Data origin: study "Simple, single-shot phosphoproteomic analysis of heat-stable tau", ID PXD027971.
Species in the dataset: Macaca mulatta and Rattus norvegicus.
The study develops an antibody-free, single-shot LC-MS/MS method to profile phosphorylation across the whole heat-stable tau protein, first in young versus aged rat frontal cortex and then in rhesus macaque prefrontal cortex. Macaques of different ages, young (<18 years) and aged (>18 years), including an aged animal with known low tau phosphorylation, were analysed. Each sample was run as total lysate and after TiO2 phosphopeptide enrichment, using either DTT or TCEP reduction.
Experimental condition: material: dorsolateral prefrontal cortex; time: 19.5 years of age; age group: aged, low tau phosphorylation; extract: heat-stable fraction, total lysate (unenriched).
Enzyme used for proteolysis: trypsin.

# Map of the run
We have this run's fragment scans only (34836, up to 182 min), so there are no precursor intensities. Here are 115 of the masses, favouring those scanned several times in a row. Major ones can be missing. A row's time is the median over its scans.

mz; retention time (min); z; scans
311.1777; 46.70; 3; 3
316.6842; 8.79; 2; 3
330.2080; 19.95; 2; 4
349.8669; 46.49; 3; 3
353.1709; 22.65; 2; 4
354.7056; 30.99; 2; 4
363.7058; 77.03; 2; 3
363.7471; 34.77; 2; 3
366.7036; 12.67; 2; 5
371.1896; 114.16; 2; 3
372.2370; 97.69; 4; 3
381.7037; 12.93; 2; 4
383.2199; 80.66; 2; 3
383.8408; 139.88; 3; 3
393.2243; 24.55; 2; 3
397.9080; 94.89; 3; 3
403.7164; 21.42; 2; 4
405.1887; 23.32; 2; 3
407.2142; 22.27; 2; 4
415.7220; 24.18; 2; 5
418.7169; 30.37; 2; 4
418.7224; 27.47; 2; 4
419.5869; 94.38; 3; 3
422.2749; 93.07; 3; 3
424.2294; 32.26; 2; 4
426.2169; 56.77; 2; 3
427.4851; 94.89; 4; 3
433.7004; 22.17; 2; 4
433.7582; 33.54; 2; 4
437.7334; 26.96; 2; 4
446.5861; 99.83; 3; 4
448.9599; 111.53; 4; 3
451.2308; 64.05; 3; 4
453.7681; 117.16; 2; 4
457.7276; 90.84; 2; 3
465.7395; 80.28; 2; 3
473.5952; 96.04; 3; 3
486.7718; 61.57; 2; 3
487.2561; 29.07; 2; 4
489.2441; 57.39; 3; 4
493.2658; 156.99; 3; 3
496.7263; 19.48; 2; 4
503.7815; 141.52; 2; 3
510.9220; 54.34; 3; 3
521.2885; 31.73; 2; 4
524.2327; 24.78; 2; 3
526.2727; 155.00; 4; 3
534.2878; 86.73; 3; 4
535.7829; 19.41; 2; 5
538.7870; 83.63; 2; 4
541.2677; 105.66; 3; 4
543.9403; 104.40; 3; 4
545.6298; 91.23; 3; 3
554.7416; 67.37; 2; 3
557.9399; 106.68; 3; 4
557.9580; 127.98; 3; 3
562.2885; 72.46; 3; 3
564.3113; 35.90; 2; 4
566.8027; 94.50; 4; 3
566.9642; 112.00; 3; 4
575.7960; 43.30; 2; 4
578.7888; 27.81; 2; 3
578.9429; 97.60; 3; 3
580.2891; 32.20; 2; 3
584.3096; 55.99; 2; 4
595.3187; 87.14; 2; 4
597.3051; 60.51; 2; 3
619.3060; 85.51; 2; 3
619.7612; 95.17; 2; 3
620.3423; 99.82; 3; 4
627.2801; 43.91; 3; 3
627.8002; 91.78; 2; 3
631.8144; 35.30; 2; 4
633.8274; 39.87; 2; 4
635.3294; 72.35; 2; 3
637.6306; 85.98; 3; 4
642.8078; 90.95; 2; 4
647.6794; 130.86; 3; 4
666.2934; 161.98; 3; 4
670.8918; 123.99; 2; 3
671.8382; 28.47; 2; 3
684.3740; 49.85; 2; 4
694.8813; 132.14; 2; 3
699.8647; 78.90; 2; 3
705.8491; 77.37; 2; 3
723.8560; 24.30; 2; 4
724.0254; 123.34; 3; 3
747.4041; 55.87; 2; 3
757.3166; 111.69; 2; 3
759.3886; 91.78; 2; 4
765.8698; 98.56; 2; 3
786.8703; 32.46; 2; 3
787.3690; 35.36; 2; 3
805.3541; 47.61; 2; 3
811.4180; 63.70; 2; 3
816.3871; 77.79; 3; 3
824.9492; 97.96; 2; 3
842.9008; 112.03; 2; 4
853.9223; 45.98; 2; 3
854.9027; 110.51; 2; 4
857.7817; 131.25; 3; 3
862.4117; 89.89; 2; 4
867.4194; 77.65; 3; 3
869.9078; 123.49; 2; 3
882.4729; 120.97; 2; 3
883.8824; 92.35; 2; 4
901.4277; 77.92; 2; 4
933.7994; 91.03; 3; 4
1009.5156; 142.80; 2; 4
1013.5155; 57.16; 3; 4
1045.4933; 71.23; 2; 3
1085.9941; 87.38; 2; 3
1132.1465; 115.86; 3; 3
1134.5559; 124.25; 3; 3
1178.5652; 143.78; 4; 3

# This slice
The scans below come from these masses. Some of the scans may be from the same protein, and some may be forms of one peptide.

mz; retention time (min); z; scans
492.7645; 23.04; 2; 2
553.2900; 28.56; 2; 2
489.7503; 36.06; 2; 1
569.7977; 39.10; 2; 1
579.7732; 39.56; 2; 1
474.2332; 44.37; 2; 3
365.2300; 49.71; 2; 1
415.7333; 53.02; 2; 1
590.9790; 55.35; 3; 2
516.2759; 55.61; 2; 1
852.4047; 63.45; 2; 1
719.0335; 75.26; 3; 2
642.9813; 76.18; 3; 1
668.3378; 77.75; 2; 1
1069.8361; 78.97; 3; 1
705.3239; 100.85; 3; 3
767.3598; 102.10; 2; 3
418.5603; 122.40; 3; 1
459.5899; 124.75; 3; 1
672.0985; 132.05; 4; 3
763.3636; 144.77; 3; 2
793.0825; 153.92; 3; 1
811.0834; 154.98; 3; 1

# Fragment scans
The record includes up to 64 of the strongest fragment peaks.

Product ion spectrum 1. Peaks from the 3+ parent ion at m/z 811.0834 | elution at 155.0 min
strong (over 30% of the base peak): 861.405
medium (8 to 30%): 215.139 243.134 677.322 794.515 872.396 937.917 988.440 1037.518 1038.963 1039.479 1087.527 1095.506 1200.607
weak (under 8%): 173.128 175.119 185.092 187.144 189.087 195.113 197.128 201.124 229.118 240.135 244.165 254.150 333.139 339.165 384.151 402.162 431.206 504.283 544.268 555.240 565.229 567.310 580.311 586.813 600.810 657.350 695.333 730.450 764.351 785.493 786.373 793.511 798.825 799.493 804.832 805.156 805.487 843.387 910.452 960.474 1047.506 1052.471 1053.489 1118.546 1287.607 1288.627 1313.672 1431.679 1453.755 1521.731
Peak identities:
175.12 → y1 +R
677.32 → y7
339.17 → y7++
764.35 → y8 +S
861.41 → y9 +P
431.21 → y9++
960.47 → y10 +V
1047.51 → y11 +S
1118.55 → y12 +A
1087.53 → b10
544.27 → b10++
1200.61 → b11 +L
600.81 → b11++
657.35 → b12++ +L
1453.76 → b14-H2O
185.09 → internal-PS
187.14 → internal-TL-CO
197.13 → internal-VP
201.12 → internal-DL-CO
215.14 → internal-TL
229.12 → internal-DL
243.13 → internal-LE
Best hit: TGNTLEKDLDLLASVPSPSSSGSR
Estimated confidence: 0.90

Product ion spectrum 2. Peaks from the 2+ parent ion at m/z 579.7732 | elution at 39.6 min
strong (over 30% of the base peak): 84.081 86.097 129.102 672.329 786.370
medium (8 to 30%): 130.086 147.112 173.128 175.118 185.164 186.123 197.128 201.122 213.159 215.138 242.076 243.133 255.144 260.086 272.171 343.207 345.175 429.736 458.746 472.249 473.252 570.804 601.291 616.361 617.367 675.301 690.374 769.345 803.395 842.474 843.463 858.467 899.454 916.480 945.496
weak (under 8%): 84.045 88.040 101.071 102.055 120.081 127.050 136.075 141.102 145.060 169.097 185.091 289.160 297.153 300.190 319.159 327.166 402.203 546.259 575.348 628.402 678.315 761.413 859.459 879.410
Peak identities:
175.12 → y1 +R
272.17 → y2 +P
343.21 → y3 +A
472.25 → y4 +E
601.29 → y5 +E
672.33 → y6 +A
786.37 → y7 +N
899.45 → y8 +I
145.06 → b2 +GS
260.09 → b3 +D
255.14 → y2-NH3
769.35 → y7-NH3
127.05 → b2-H2O
242.08 → b3-H2O
84.05 → imm. E-H2O
86.10 → imm. L/I
88.04 → imm. D
102.06 → imm. E
Best hit: GSDINAEEAPR
Estimated confidence: 0.99
Likely co-fragmented peptide: EILKEQENR/2 at m/z 579.81, with b2 243.13, y2 289.16, y4 546.26, y5 675.30, y6 803.40, y7 916.48

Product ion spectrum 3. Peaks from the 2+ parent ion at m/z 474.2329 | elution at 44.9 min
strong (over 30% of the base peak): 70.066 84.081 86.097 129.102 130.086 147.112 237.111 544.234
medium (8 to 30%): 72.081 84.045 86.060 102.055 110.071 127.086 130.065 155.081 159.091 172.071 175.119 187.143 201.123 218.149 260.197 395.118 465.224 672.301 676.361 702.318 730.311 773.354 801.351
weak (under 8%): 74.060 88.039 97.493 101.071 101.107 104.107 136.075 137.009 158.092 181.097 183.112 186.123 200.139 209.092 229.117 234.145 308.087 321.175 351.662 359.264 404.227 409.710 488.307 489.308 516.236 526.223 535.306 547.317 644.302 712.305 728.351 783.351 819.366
Peak identities:
147.11 → y1 +K
218.15 → y2 +A
404.23 → y3 +W
409.71 → y6++ +REE
544.23 → b4
730.31 → b5 +W
801.35 → b6 +A
129.10 → y1-H2O
130.09 → y1-NH3
200.14 → y2-H2O
201.12 → y2-NH3
644.30 → y5-H2O
526.22 → b4-H2O
712.31 → b5-H2O
102.06 → a1
516.24 → a4
702.32 → a5
773.35 → a6
465.22 → precursor-H2O++
84.05 → imm. E-H2O
84.08 → imm. K-NH3
101.11 → imm. K
159.09 → imm. W
Best hit: EREEWAK
Estimated confidence: 0.95

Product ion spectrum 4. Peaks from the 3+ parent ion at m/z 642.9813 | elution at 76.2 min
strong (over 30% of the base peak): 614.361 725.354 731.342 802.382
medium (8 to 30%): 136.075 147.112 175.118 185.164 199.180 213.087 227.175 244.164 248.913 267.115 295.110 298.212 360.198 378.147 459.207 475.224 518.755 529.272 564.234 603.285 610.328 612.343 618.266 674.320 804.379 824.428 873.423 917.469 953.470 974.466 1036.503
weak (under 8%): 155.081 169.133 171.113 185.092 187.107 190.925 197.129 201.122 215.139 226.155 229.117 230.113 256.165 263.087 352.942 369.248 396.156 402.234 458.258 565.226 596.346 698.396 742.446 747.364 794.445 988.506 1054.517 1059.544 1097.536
Peak identities:
175.12 → y1 +R
360.20 → y3 +GQ
475.22 → y4 +D
603.29 → y5 +Q
674.32 → y6 +A
731.34 → y7 +G
802.38 → y8 +A
873.42 → y9 +A
974.47 → y10 +T
610.33 → b6
725.35 → b7 +D
824.43 → b8 +V
953.47 → b9 +E
1054.52 → b10 +T
1036.50 → b10-H2O
518.76 → b10-H2O++
169.13 → internal-PV-CO
171.11 → internal-VA
197.13 → internal-PV
201.12 → internal-VE-CO
229.12 → internal-VE
Best hit: GRPVAEDVETAAGAQDGQR
Estimated confidence: 0.99

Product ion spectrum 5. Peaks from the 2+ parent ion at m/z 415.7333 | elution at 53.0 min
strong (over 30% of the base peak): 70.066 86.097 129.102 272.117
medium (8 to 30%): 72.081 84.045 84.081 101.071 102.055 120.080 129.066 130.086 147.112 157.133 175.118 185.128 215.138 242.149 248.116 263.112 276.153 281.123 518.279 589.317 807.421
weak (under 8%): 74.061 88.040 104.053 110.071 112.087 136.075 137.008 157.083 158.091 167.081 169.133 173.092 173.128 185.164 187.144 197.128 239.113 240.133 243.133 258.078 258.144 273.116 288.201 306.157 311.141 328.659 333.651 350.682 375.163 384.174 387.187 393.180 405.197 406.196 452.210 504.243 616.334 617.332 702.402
Peak identities:
147.11 → y1 +K
276.15 → y2 +E
405.20 → y3 +E
518.28 → y4 +L
589.32 → y5 +A
702.40 → y6 +L
129.07 → b2 +GA
242.15 → b3 +L
129.10 → y1-H2O
130.09 → y1-NH3
258.14 → y2-H2O
387.19 → y3-H2O
101.07 → a2
84.05 → imm. E-H2O
84.08 → imm. K-NH3
86.10 → imm. L/I
102.06 → imm. E
Best hit: GALALEEK
Estimated confidence: 0.95

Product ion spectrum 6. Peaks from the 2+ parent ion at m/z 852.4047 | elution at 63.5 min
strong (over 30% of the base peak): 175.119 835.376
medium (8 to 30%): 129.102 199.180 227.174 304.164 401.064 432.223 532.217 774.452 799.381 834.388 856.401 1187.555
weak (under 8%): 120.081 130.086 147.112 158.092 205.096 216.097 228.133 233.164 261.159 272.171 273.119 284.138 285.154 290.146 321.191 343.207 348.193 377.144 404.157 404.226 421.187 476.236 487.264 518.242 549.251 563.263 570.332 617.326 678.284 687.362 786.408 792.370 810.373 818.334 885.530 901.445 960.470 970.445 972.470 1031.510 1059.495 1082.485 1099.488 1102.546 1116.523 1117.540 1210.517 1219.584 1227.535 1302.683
Peak identities:
147.11 → y1 +K
476.24 → y4 +EAE
799.38 → y7 +PPE
856.40 → y8 +G
970.45 → y9 +N
1099.49 → y10 +E
1227.54 → y11 +Q
261.16 → b2 +LF
348.19 → b3 +S
129.10 → y1-H2O
130.09 → y1-NH3
233.16 → a2
120.08 → imm. F
Best hit: LFSQQENGPPEEAEK as its M+1 isotope
Estimated confidence: 0.90

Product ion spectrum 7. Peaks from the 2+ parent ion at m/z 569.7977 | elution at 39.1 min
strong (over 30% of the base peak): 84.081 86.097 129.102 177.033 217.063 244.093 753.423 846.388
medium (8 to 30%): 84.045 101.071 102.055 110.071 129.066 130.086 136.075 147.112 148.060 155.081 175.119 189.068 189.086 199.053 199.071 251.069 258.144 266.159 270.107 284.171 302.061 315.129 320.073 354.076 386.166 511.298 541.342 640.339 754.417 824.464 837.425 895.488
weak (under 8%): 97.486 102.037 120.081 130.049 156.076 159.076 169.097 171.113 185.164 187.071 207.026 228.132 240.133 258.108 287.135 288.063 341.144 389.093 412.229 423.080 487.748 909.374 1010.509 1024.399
Peak identities:
147.11 → y1 +K
284.17 → y2 +H
412.23 → y3 +Q
511.30 → y4 +V
640.34 → y5 +E
753.42 → y6 +I
824.46 → y7 +A
895.49 → y8 +A
129.07 → b2 +GA
244.09 → b3 +D
315.13 → b4 +A
386.17 → b5 +A
129.10 → y1-H2O
130.09 → y1-NH3
266.16 → y2-H2O
101.07 → a2
287.14 → a4
258.11 → internal-ADA
84.05 → imm. E-H2O
84.08 → imm. K-NH3
86.10 → imm. L/I
102.06 → imm. E
110.07 → imm. H
Best hit: GADAAIEVQHK
Estimated confidence: 0.99

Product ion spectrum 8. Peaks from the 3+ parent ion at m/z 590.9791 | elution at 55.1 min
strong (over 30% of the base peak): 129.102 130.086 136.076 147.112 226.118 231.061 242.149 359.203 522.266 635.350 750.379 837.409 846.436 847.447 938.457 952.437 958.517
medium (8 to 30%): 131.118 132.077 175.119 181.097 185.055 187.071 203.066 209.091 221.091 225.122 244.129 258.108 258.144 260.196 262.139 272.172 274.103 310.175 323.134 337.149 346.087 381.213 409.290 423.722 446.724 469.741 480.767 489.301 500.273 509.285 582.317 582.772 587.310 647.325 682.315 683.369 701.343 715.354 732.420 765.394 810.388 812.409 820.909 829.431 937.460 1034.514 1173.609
Peak identities:
147.11 → y1 +K
958.52 → y8
1173.61 → y10 +SQ
587.31 → y10++
765.39 → y14++
242.15 → b2 +IQ
129.10 → y1-H2O
130.09 → y1-NH3
258.14 → y2-H2O
500.27 → y4-NH3
820.91 → y15-NH3++
225.12 → b2-NH3
258.11 → internal-AGE
683.37 → internal-PSKEQL
Best hit: IQAGEVSQPSKEQLEK
Estimated confidence: 0.90
Likely co-fragmented peptide: DDDSDLYSPR/2 at m/z 591.75, with y1 175.12, b2 231.06, y2 272.17, b3 346.09, y3 359.20, y4 522.27, y5 635.35, y6 750.38, y7 837.41, y8 952.44

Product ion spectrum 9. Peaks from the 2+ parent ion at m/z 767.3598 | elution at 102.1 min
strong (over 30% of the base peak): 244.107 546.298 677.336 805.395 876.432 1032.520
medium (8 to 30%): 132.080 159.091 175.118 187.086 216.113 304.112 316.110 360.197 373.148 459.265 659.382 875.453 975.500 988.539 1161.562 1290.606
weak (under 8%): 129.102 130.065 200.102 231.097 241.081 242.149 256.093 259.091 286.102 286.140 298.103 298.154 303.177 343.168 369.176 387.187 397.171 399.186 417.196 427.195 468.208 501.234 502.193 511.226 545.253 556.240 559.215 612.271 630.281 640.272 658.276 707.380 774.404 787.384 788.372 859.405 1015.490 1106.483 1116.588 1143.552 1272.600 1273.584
Peak identities:
175.12 → y1 +R
303.18 → y2 +Q
360.20 → y3 +G
459.27 → y4 +V
546.30 → y5 +S
677.34 → y6 +M
805.40 → y7 +Q
876.43 → y8 +A
975.50 → y9 +V
1032.52 → y10 +G
1161.56 → y11 +E
1290.61 → y12 +E
244.11 → b2 +GW
373.15 → b3 +E
502.19 → b4 +E
559.22 → b5 +G
658.28 → b6 +V
343.17 → y3-NH3
787.38 → y7-H2O
788.37 → y7-NH3
859.41 → y8-NH3
1015.49 → y10-NH3
1143.55 → y11-H2O
1272.60 → y12-H2O
1273.58 → y12-NH3
640.27 → b6-H2O
216.11 → a2
630.28 → a6
200.10 → internal-AQ
231.10 → internal-EE-CO
241.08 → internal-EE-H2O
259.09 → internal-EE
286.14 → internal-EGV
298.10 → internal-EEG-H2O
316.11 → internal-EEG
159.09 → imm. W
Best hit: GWEEGVAQMSVGQR
Estimated confidence: 0.99

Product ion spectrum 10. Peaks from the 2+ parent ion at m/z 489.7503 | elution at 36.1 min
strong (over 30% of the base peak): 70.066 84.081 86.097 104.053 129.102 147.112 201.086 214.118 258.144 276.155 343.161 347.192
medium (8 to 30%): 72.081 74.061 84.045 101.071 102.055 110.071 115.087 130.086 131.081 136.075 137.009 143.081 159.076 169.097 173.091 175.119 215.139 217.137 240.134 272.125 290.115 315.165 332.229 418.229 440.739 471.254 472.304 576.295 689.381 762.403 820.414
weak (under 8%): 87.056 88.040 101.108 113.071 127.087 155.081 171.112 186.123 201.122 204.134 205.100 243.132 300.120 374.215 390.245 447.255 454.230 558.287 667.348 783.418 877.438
Peak identities:
147.11 → y1 +K
332.23 → y3 +GK
447.26 → y4 +D
576.30 → y5 +E
689.38 → y6 +L
820.41 → y7 +M
877.44 → y8 +G
159.08 → b2 +TG
290.12 → b3 +M
129.10 → y1-H2O
130.09 → y1-NH3
558.29 → y5-H2O
74.06 → a1
131.08 → a2
84.05 → imm. E-H2O
84.08 → imm. K-NH3
86.10 → imm. L/I
88.04 → imm. D
101.11 → imm. K
102.06 → imm. E
104.05 → imm. M
Best hit: TGMLEDGKK
Estimated confidence: 0.99

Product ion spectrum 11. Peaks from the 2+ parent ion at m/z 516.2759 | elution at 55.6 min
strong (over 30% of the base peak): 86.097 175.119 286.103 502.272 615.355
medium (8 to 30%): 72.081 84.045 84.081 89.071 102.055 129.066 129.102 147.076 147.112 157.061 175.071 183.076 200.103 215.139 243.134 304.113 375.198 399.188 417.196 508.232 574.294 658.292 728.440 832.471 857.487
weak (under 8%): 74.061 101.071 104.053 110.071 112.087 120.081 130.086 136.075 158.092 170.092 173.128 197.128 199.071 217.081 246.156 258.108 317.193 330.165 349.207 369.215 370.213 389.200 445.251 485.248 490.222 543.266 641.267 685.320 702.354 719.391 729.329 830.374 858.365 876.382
Peak identities:
175.12 → y1 +R
246.16 → y2 +A
317.19 → y3 +A
445.25 → y4 +Q
502.27 → y5 +G
615.36 → y6 +L
728.44 → y7 +L
857.49 → y8 +E
175.07 → b2 +SS
304.11 → b3 +E
417.20 → b4 +L
158.09 → y1-NH3
485.25 → y5-NH3
157.06 → b2-H2O
286.10 → b3-H2O
399.19 → b4-H2O
147.08 → a2
389.20 → a4
199.07 → internal-SE-H2O
200.10 → internal-QA
215.14 → internal-EL-CO
217.08 → internal-SE
243.13 → internal-EL
330.17 → internal-SEL
84.05 → imm. E-H2O
86.10 → imm. L/I
101.07 → imm. Q
102.06 → imm. E
112.09 → imm. R-NH3
Best hit: SSELLGQAAR
Estimated confidence: 0.99
Likely co-fragmented peptide: RAWEDAER/2 at m/z 516.75, with y3 375.20, y4 490.22, b4 543.27, b5 658.29, b6 729.33, y7 876.38

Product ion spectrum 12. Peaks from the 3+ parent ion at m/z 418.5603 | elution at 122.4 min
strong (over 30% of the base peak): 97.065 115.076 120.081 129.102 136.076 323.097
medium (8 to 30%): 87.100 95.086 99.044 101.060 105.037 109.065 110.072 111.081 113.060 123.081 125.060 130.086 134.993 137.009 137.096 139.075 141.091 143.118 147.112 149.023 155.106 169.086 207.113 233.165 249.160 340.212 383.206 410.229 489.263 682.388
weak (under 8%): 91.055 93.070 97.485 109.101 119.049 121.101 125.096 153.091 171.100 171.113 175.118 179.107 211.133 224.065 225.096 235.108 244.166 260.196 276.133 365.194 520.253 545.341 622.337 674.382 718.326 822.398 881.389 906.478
Peak identities:
147.11 → y1 +K
260.20 → y2 +I
682.39 → y5 +FQF
410.23 → y6++ +H
906.48 → y7 +S
489.26 → y8++ +A
129.10 → y1-H2O
130.09 → y1-NH3
249.16 → a2
110.07 → imm. H
120.08 → imm. F
136.08 → imm. Y
Best hit: LYASHFQFIK
Estimated confidence: 0.99

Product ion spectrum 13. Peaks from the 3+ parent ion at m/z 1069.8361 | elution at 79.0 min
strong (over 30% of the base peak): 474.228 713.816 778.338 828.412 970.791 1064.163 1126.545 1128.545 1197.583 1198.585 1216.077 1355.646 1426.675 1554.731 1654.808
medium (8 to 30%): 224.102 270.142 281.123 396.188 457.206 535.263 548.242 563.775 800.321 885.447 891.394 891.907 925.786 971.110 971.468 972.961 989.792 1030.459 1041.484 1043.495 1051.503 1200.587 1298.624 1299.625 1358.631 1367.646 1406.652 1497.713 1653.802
Peak identities: -
Best hit: unassigned

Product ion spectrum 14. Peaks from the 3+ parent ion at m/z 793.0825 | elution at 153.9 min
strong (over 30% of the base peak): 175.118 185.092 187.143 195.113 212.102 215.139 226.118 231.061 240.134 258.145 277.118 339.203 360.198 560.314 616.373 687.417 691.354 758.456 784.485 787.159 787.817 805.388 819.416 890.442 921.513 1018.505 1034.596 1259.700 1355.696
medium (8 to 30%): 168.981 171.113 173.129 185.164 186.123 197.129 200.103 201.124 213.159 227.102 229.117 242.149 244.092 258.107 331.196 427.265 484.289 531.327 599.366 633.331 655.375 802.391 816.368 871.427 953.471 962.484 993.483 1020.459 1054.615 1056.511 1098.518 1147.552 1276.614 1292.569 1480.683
Peak identities:
175.12 → y1 +R
360.20 → y3 +GQ
560.31 → y5 +SL
691.35 → y6 +M
819.42 → y7 +Q
890.44 → y8 +A
1018.51 → y10 +GA
1147.55 → y11 +E
1480.68 → y14 +GFE
171.11 → b2 +IG
427.27 → b4 +KQ
655.38 → b6 +EV
802.39 → y7-NH3
200.10 → internal-GAA
240.13 → internal-SLG-H2O
258.11 → internal-EGA
258.15 → internal-SLG
Best hit: IGKQEVIKGFEEGAAQMSLGQR as its M+1 isotope
Estimated confidence: 0.99

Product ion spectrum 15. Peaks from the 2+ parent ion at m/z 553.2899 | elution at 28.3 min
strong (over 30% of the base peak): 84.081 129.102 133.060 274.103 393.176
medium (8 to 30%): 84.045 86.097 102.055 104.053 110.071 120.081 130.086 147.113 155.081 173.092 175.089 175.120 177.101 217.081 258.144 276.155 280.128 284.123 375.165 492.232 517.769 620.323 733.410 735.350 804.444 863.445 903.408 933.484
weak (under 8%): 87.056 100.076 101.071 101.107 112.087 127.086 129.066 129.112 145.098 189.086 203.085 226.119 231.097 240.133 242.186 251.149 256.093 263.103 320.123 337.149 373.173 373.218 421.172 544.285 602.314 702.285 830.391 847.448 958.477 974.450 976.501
Peak identities:
147.11 → y1 +K
276.16 → y2 +E
492.23 → y4 +SE
620.32 → y5 +K
733.41 → y6 +L
804.44 → y7 +A
933.48 → y8 +E
517.77 → y9++ +T
173.09 → b2 +AT
373.17 → b4 +EA
129.10 → y1-H2O
130.09 → y1-NH3
258.14 → y2-H2O
602.31 → y5-H2O
155.08 → b2-H2O
284.12 → b3-H2O
145.10 → a2
544.29 → precursor-H2O++
84.05 → imm. E-H2O
84.08 → imm. K-NH3
86.10 → imm. L/I
101.11 → imm. K
102.06 → imm. E
Best hit: ATEALKSEEK
Estimated confidence: 0.99

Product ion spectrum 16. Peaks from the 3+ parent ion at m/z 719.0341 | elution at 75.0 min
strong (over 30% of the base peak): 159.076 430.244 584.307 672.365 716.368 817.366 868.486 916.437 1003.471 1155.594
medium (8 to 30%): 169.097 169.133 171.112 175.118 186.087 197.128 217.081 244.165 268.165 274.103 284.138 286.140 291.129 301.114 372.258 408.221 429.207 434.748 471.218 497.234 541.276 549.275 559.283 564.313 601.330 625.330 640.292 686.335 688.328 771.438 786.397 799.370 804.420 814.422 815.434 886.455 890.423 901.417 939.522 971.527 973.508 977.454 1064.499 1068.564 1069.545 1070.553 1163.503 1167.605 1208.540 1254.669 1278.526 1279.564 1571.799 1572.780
Peak identities:
244.17 → y2 +PK
372.26 → y3 +K
601.33 → y5 +ND
672.37 → y6 +A
771.44 → y7 +V
868.49 → y8 +P
434.75 → y8++
939.52 → y9 +A
1068.56 → y10 +E
1155.59 → y11 +S
1254.67 → y12 +V
1571.80 → y15 +STE
786.40 → y15++
171.11 → b2 +VA
286.14 → b3 +D
471.22 → b5 +GQ
584.31 → b6 +I
901.42 → b9 +STE
268.17 → internal-APV
301.11 → internal-DGQ
429.21 → internal-ANDK
497.23 → internal-PVAND
625.33 → internal-PVANDK
Best hit: VADGQISTEVSEAPVANDKPK
Estimated confidence: 0.99

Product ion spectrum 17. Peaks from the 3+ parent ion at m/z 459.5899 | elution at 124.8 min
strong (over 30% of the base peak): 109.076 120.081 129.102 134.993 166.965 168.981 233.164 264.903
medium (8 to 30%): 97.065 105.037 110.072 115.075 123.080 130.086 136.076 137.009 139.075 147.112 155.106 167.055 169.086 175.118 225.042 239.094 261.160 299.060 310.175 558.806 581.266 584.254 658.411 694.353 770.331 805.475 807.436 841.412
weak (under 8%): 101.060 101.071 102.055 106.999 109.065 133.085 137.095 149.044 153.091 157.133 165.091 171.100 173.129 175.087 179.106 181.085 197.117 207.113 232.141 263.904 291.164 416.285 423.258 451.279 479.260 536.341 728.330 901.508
Peak identities:
147.11 → y1 +K
310.18 → y2 +Y
423.26 → y3 +I
536.34 → y4 +L
901.51 → y7 +DHL
558.81 → y9++ +SQ
261.16 → b2 +LF
728.33 → b6
841.41 → b7 +L
129.10 → y1-H2O
130.09 → y1-NH3
233.16 → a2
479.26 → internal-DHLL
101.07 → imm. Q
110.07 → imm. H
120.08 → imm. F
136.08 → imm. Y
Best hit: LFSQDHLLIYK
Estimated confidence: 0.99

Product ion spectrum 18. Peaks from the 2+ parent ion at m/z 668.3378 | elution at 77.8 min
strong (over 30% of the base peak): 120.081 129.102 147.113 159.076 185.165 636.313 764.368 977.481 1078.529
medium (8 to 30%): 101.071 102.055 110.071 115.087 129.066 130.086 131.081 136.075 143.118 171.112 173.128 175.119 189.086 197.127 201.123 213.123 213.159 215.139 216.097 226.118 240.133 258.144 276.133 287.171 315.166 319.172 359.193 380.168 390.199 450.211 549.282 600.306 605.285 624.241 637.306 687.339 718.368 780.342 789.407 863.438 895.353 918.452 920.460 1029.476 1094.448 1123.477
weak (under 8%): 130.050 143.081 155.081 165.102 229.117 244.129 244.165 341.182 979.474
Peak identities:
175.12 → y1 +R
319.17 → y3 +GS
450.21 → y4 +M
549.28 → y5 +V
636.31 → y6 +S
764.37 → y7 +Q
863.44 → y8 +V
920.46 → y9 +G
977.48 → y10 +G
1078.53 → y11 +T
159.08 → b2 +SA
258.14 → b3 +V
359.19 → b4 +T
240.13 → b3-H2O
341.18 → b4-H2O
131.08 → a2
216.10 → internal-TGG
315.17 → internal-VQS
101.07 → imm. Q
Best hit: SAVTGGVQSVMGSR
Estimated confidence: 0.99
Likely co-fragmented peptide: AAFQEALNTAGDK/2 at m/z 668.33, with b2 143.08, y1 147.11, y4 390.20, y6 605.29, y7 718.37, y8 789.41, y9 918.45

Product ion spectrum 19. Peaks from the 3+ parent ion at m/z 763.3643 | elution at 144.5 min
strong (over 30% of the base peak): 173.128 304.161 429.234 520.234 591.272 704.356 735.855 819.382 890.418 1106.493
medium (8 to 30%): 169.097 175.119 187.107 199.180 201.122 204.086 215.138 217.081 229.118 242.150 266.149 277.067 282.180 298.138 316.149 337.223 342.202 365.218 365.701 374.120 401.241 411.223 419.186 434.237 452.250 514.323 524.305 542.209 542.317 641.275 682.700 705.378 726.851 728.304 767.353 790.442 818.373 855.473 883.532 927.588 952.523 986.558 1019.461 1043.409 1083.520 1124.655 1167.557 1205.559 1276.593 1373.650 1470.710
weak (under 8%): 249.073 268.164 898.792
Peak identities: -
Best hit: no peptide assigned

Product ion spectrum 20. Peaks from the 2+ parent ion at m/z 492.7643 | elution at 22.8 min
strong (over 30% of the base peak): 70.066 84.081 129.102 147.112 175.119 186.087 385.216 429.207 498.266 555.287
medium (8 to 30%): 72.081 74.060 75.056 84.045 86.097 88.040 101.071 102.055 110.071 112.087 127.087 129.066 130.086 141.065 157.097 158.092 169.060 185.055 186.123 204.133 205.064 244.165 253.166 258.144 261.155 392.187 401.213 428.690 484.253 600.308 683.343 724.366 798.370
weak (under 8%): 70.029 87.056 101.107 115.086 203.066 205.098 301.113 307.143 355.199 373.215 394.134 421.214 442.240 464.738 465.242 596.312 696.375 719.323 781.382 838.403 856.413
Peak identities:
147.11 → y1 +K
204.13 → y2 +G
261.16 → y3 +G
600.31 → y6 +PNQ
385.22 → b3 +IRD
596.31 → b5 +PN
724.37 → b6 +Q
781.38 → b7 +G
838.40 → b8 +G
129.10 → y1-H2O
130.09 → y1-NH3
186.12 → y2-H2O
253.17 → b2-NH3
465.24 → b4-NH3
696.38 → a6
484.25 → precursor-NH3++
70.07 → imm. P
84.05 → imm. Q-NH3
84.08 → imm. K-NH3
86.10 → imm. L/I
87.06 → imm. N
88.04 → imm. D
101.07 → imm. Q
101.11 → imm. K
112.09 → imm. R-NH3
Best hit: IRDPNQGGK
Estimated confidence: 0.99

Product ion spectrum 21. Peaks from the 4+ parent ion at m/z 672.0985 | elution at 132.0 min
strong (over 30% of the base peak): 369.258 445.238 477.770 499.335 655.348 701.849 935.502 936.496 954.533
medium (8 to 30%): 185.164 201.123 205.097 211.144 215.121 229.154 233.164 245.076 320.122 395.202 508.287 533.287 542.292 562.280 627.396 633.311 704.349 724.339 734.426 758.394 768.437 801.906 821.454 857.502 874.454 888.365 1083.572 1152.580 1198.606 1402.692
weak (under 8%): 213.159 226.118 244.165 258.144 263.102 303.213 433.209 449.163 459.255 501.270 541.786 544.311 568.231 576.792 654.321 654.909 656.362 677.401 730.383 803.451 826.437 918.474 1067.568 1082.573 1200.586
Peak identities:
303.21 → y2 +RK
499.34 → y4 +PV
627.40 → y5 +Q
954.53 → y8 +PTE
477.77 → y8++
1083.57 → y9 +E
542.29 → y9++
1198.61 → y10 +D
1402.69 → y12 +GF
701.85 → y12++
758.39 → y13++ +L
801.91 → y14++ +S
213.16 → b2 +VL
369.26 → b3 +R
677.40 → b7
734.43 → b8 +G
821.45 → b9 +S
935.50 → b10 +N
1082.57 → b11 +F
541.79 → b11++
803.45 → b9-H2O
918.47 → b10-NH3
459.26 → b10-H2O++
1152.58 → b12-NH3
576.79 → b12-NH3++
185.16 → a2
201.12 → internal-SL
205.10 → internal-GF
226.12 → internal-QP
245.08 → internal-DE
258.14 → internal-SLG
263.10 → internal-FD
320.12 → internal-GFD
433.21 → internal-LGFD
449.16 → internal-GFDE
Best hit: VLRPPGGGSNFSLGFDEPTEQPVRK as its M+1 isotope
Estimated confidence: 0.90

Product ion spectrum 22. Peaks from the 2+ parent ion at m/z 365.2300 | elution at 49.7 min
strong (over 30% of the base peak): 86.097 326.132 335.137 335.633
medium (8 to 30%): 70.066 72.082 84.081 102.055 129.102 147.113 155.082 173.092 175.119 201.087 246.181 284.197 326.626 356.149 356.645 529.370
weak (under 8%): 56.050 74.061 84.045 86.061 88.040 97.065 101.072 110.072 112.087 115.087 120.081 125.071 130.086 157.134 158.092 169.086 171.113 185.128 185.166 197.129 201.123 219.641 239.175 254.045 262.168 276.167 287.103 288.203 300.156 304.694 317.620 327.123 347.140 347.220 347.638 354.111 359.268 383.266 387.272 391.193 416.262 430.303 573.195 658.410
Peak identities:
147.11 → y1 +K
246.18 → y2 +V
359.27 → y3 +L
430.30 → y4 +A
529.37 → y5 +V
201.09 → b2 +EA
300.16 → b3 +V
129.10 → y1-H2O
130.09 → y1-NH3
102.06 → a1
173.09 → a2
284.20 → internal-VAL
383.27 → internal-VALV
72.08 → imm. V
84.05 → imm. E-H2O
84.08 → imm. K-NH3
86.10 → imm. L/I
Best hit: EAVALVK
Estimated confidence: 0.65
Competing matches: AVEALVK - 0.05; something unlisted - 0.30
More than one peptide fits the precursor and some of the fragments.

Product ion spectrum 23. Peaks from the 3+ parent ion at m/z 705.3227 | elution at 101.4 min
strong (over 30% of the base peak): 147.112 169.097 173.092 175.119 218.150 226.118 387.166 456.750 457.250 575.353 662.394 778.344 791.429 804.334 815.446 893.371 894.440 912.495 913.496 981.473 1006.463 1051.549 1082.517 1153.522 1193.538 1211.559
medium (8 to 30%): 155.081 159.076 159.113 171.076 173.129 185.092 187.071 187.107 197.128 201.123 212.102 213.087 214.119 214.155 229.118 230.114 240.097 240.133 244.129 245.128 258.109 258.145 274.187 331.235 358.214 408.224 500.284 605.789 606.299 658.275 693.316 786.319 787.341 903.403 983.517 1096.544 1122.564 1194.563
Peak identities: -
Best hit: unknown

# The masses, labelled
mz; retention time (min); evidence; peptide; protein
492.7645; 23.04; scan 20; IRDPNQGGK; EIF4G1
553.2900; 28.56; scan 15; ATEALKSEEK; CEP170
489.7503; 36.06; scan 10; TGMLEDGKK; peptidylprolyl isomerase (G7N2R1)
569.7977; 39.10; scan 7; GADAAIEVQHK; CEP170
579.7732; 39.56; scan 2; GSDINAEEAPR; CAMK4
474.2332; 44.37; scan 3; EREEWAK; Uqcrb
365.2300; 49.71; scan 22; EAVALVK (uncertain); -
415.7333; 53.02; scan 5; GALALEEK; MYH9
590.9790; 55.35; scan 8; IQAGEVSQPSKEQLEK; PYM1
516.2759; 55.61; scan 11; SSELLGQAAR; BORCS7
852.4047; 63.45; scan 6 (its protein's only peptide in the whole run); LFSQQENGPPEEAEK as its M+1 isotope; FMN2 (rests on one peptide)
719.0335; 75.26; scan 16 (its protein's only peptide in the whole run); VADGQISTEVSEAPVANDKPK; SLC6A1 (rests on one peptide)
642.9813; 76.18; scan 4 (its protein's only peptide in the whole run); GRPVAEDVETAAGAQDGQR; FMN2 (rests on one peptide)
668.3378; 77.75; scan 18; SAVTGGVQSVMGSR; PLIN3
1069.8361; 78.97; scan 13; unassigned; -
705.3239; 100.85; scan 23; unassigned; -
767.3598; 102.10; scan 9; GWEEGVAQMSVGQR; peptidylprolyl isomerase (G7N2R1)
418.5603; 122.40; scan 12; LYASHFQFIK; NUDT9
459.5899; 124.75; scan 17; LFSQDHLLIYK; NUDT9
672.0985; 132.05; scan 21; VLRPPGGGSNFSLGFDEPTEQPVRK as its M+1 isotope; HN1
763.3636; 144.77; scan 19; unassigned; -
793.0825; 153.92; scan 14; IGKQEVIKGFEEGAAQMSLGQR as its M+1 isotope; Fkbp1b
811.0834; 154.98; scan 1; TGNTLEKDLDLLASVPSPSSSGSR; SMAP2

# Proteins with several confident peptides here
- Scans 4 and 6: 2 peptides of Formin-2 (FMN2, A0A5F7ZP55). These scans cover residues 299-317 and 695-709 of its 1833 residues.
- Scans 7 and 15: 2 peptides of Centrosomal protein of 170 kDa (CEP170, H9G2K0). These scans cover residues 143-163 of its 1594 residues.
- Scans 9 and 10: 2 peptides of peptidylprolyl isomerase (EGK_02578, G7N2R1). These scans cover residues 65-73 and 96-109 of its 145 residues.
- Scans 12 and 17: 2 peptides of ADP-ribose pyrophosphatase, mitochondrial (NUDT9, G7MTD1). These scans cover residues 256-266 and 320-329 of its 350 residues.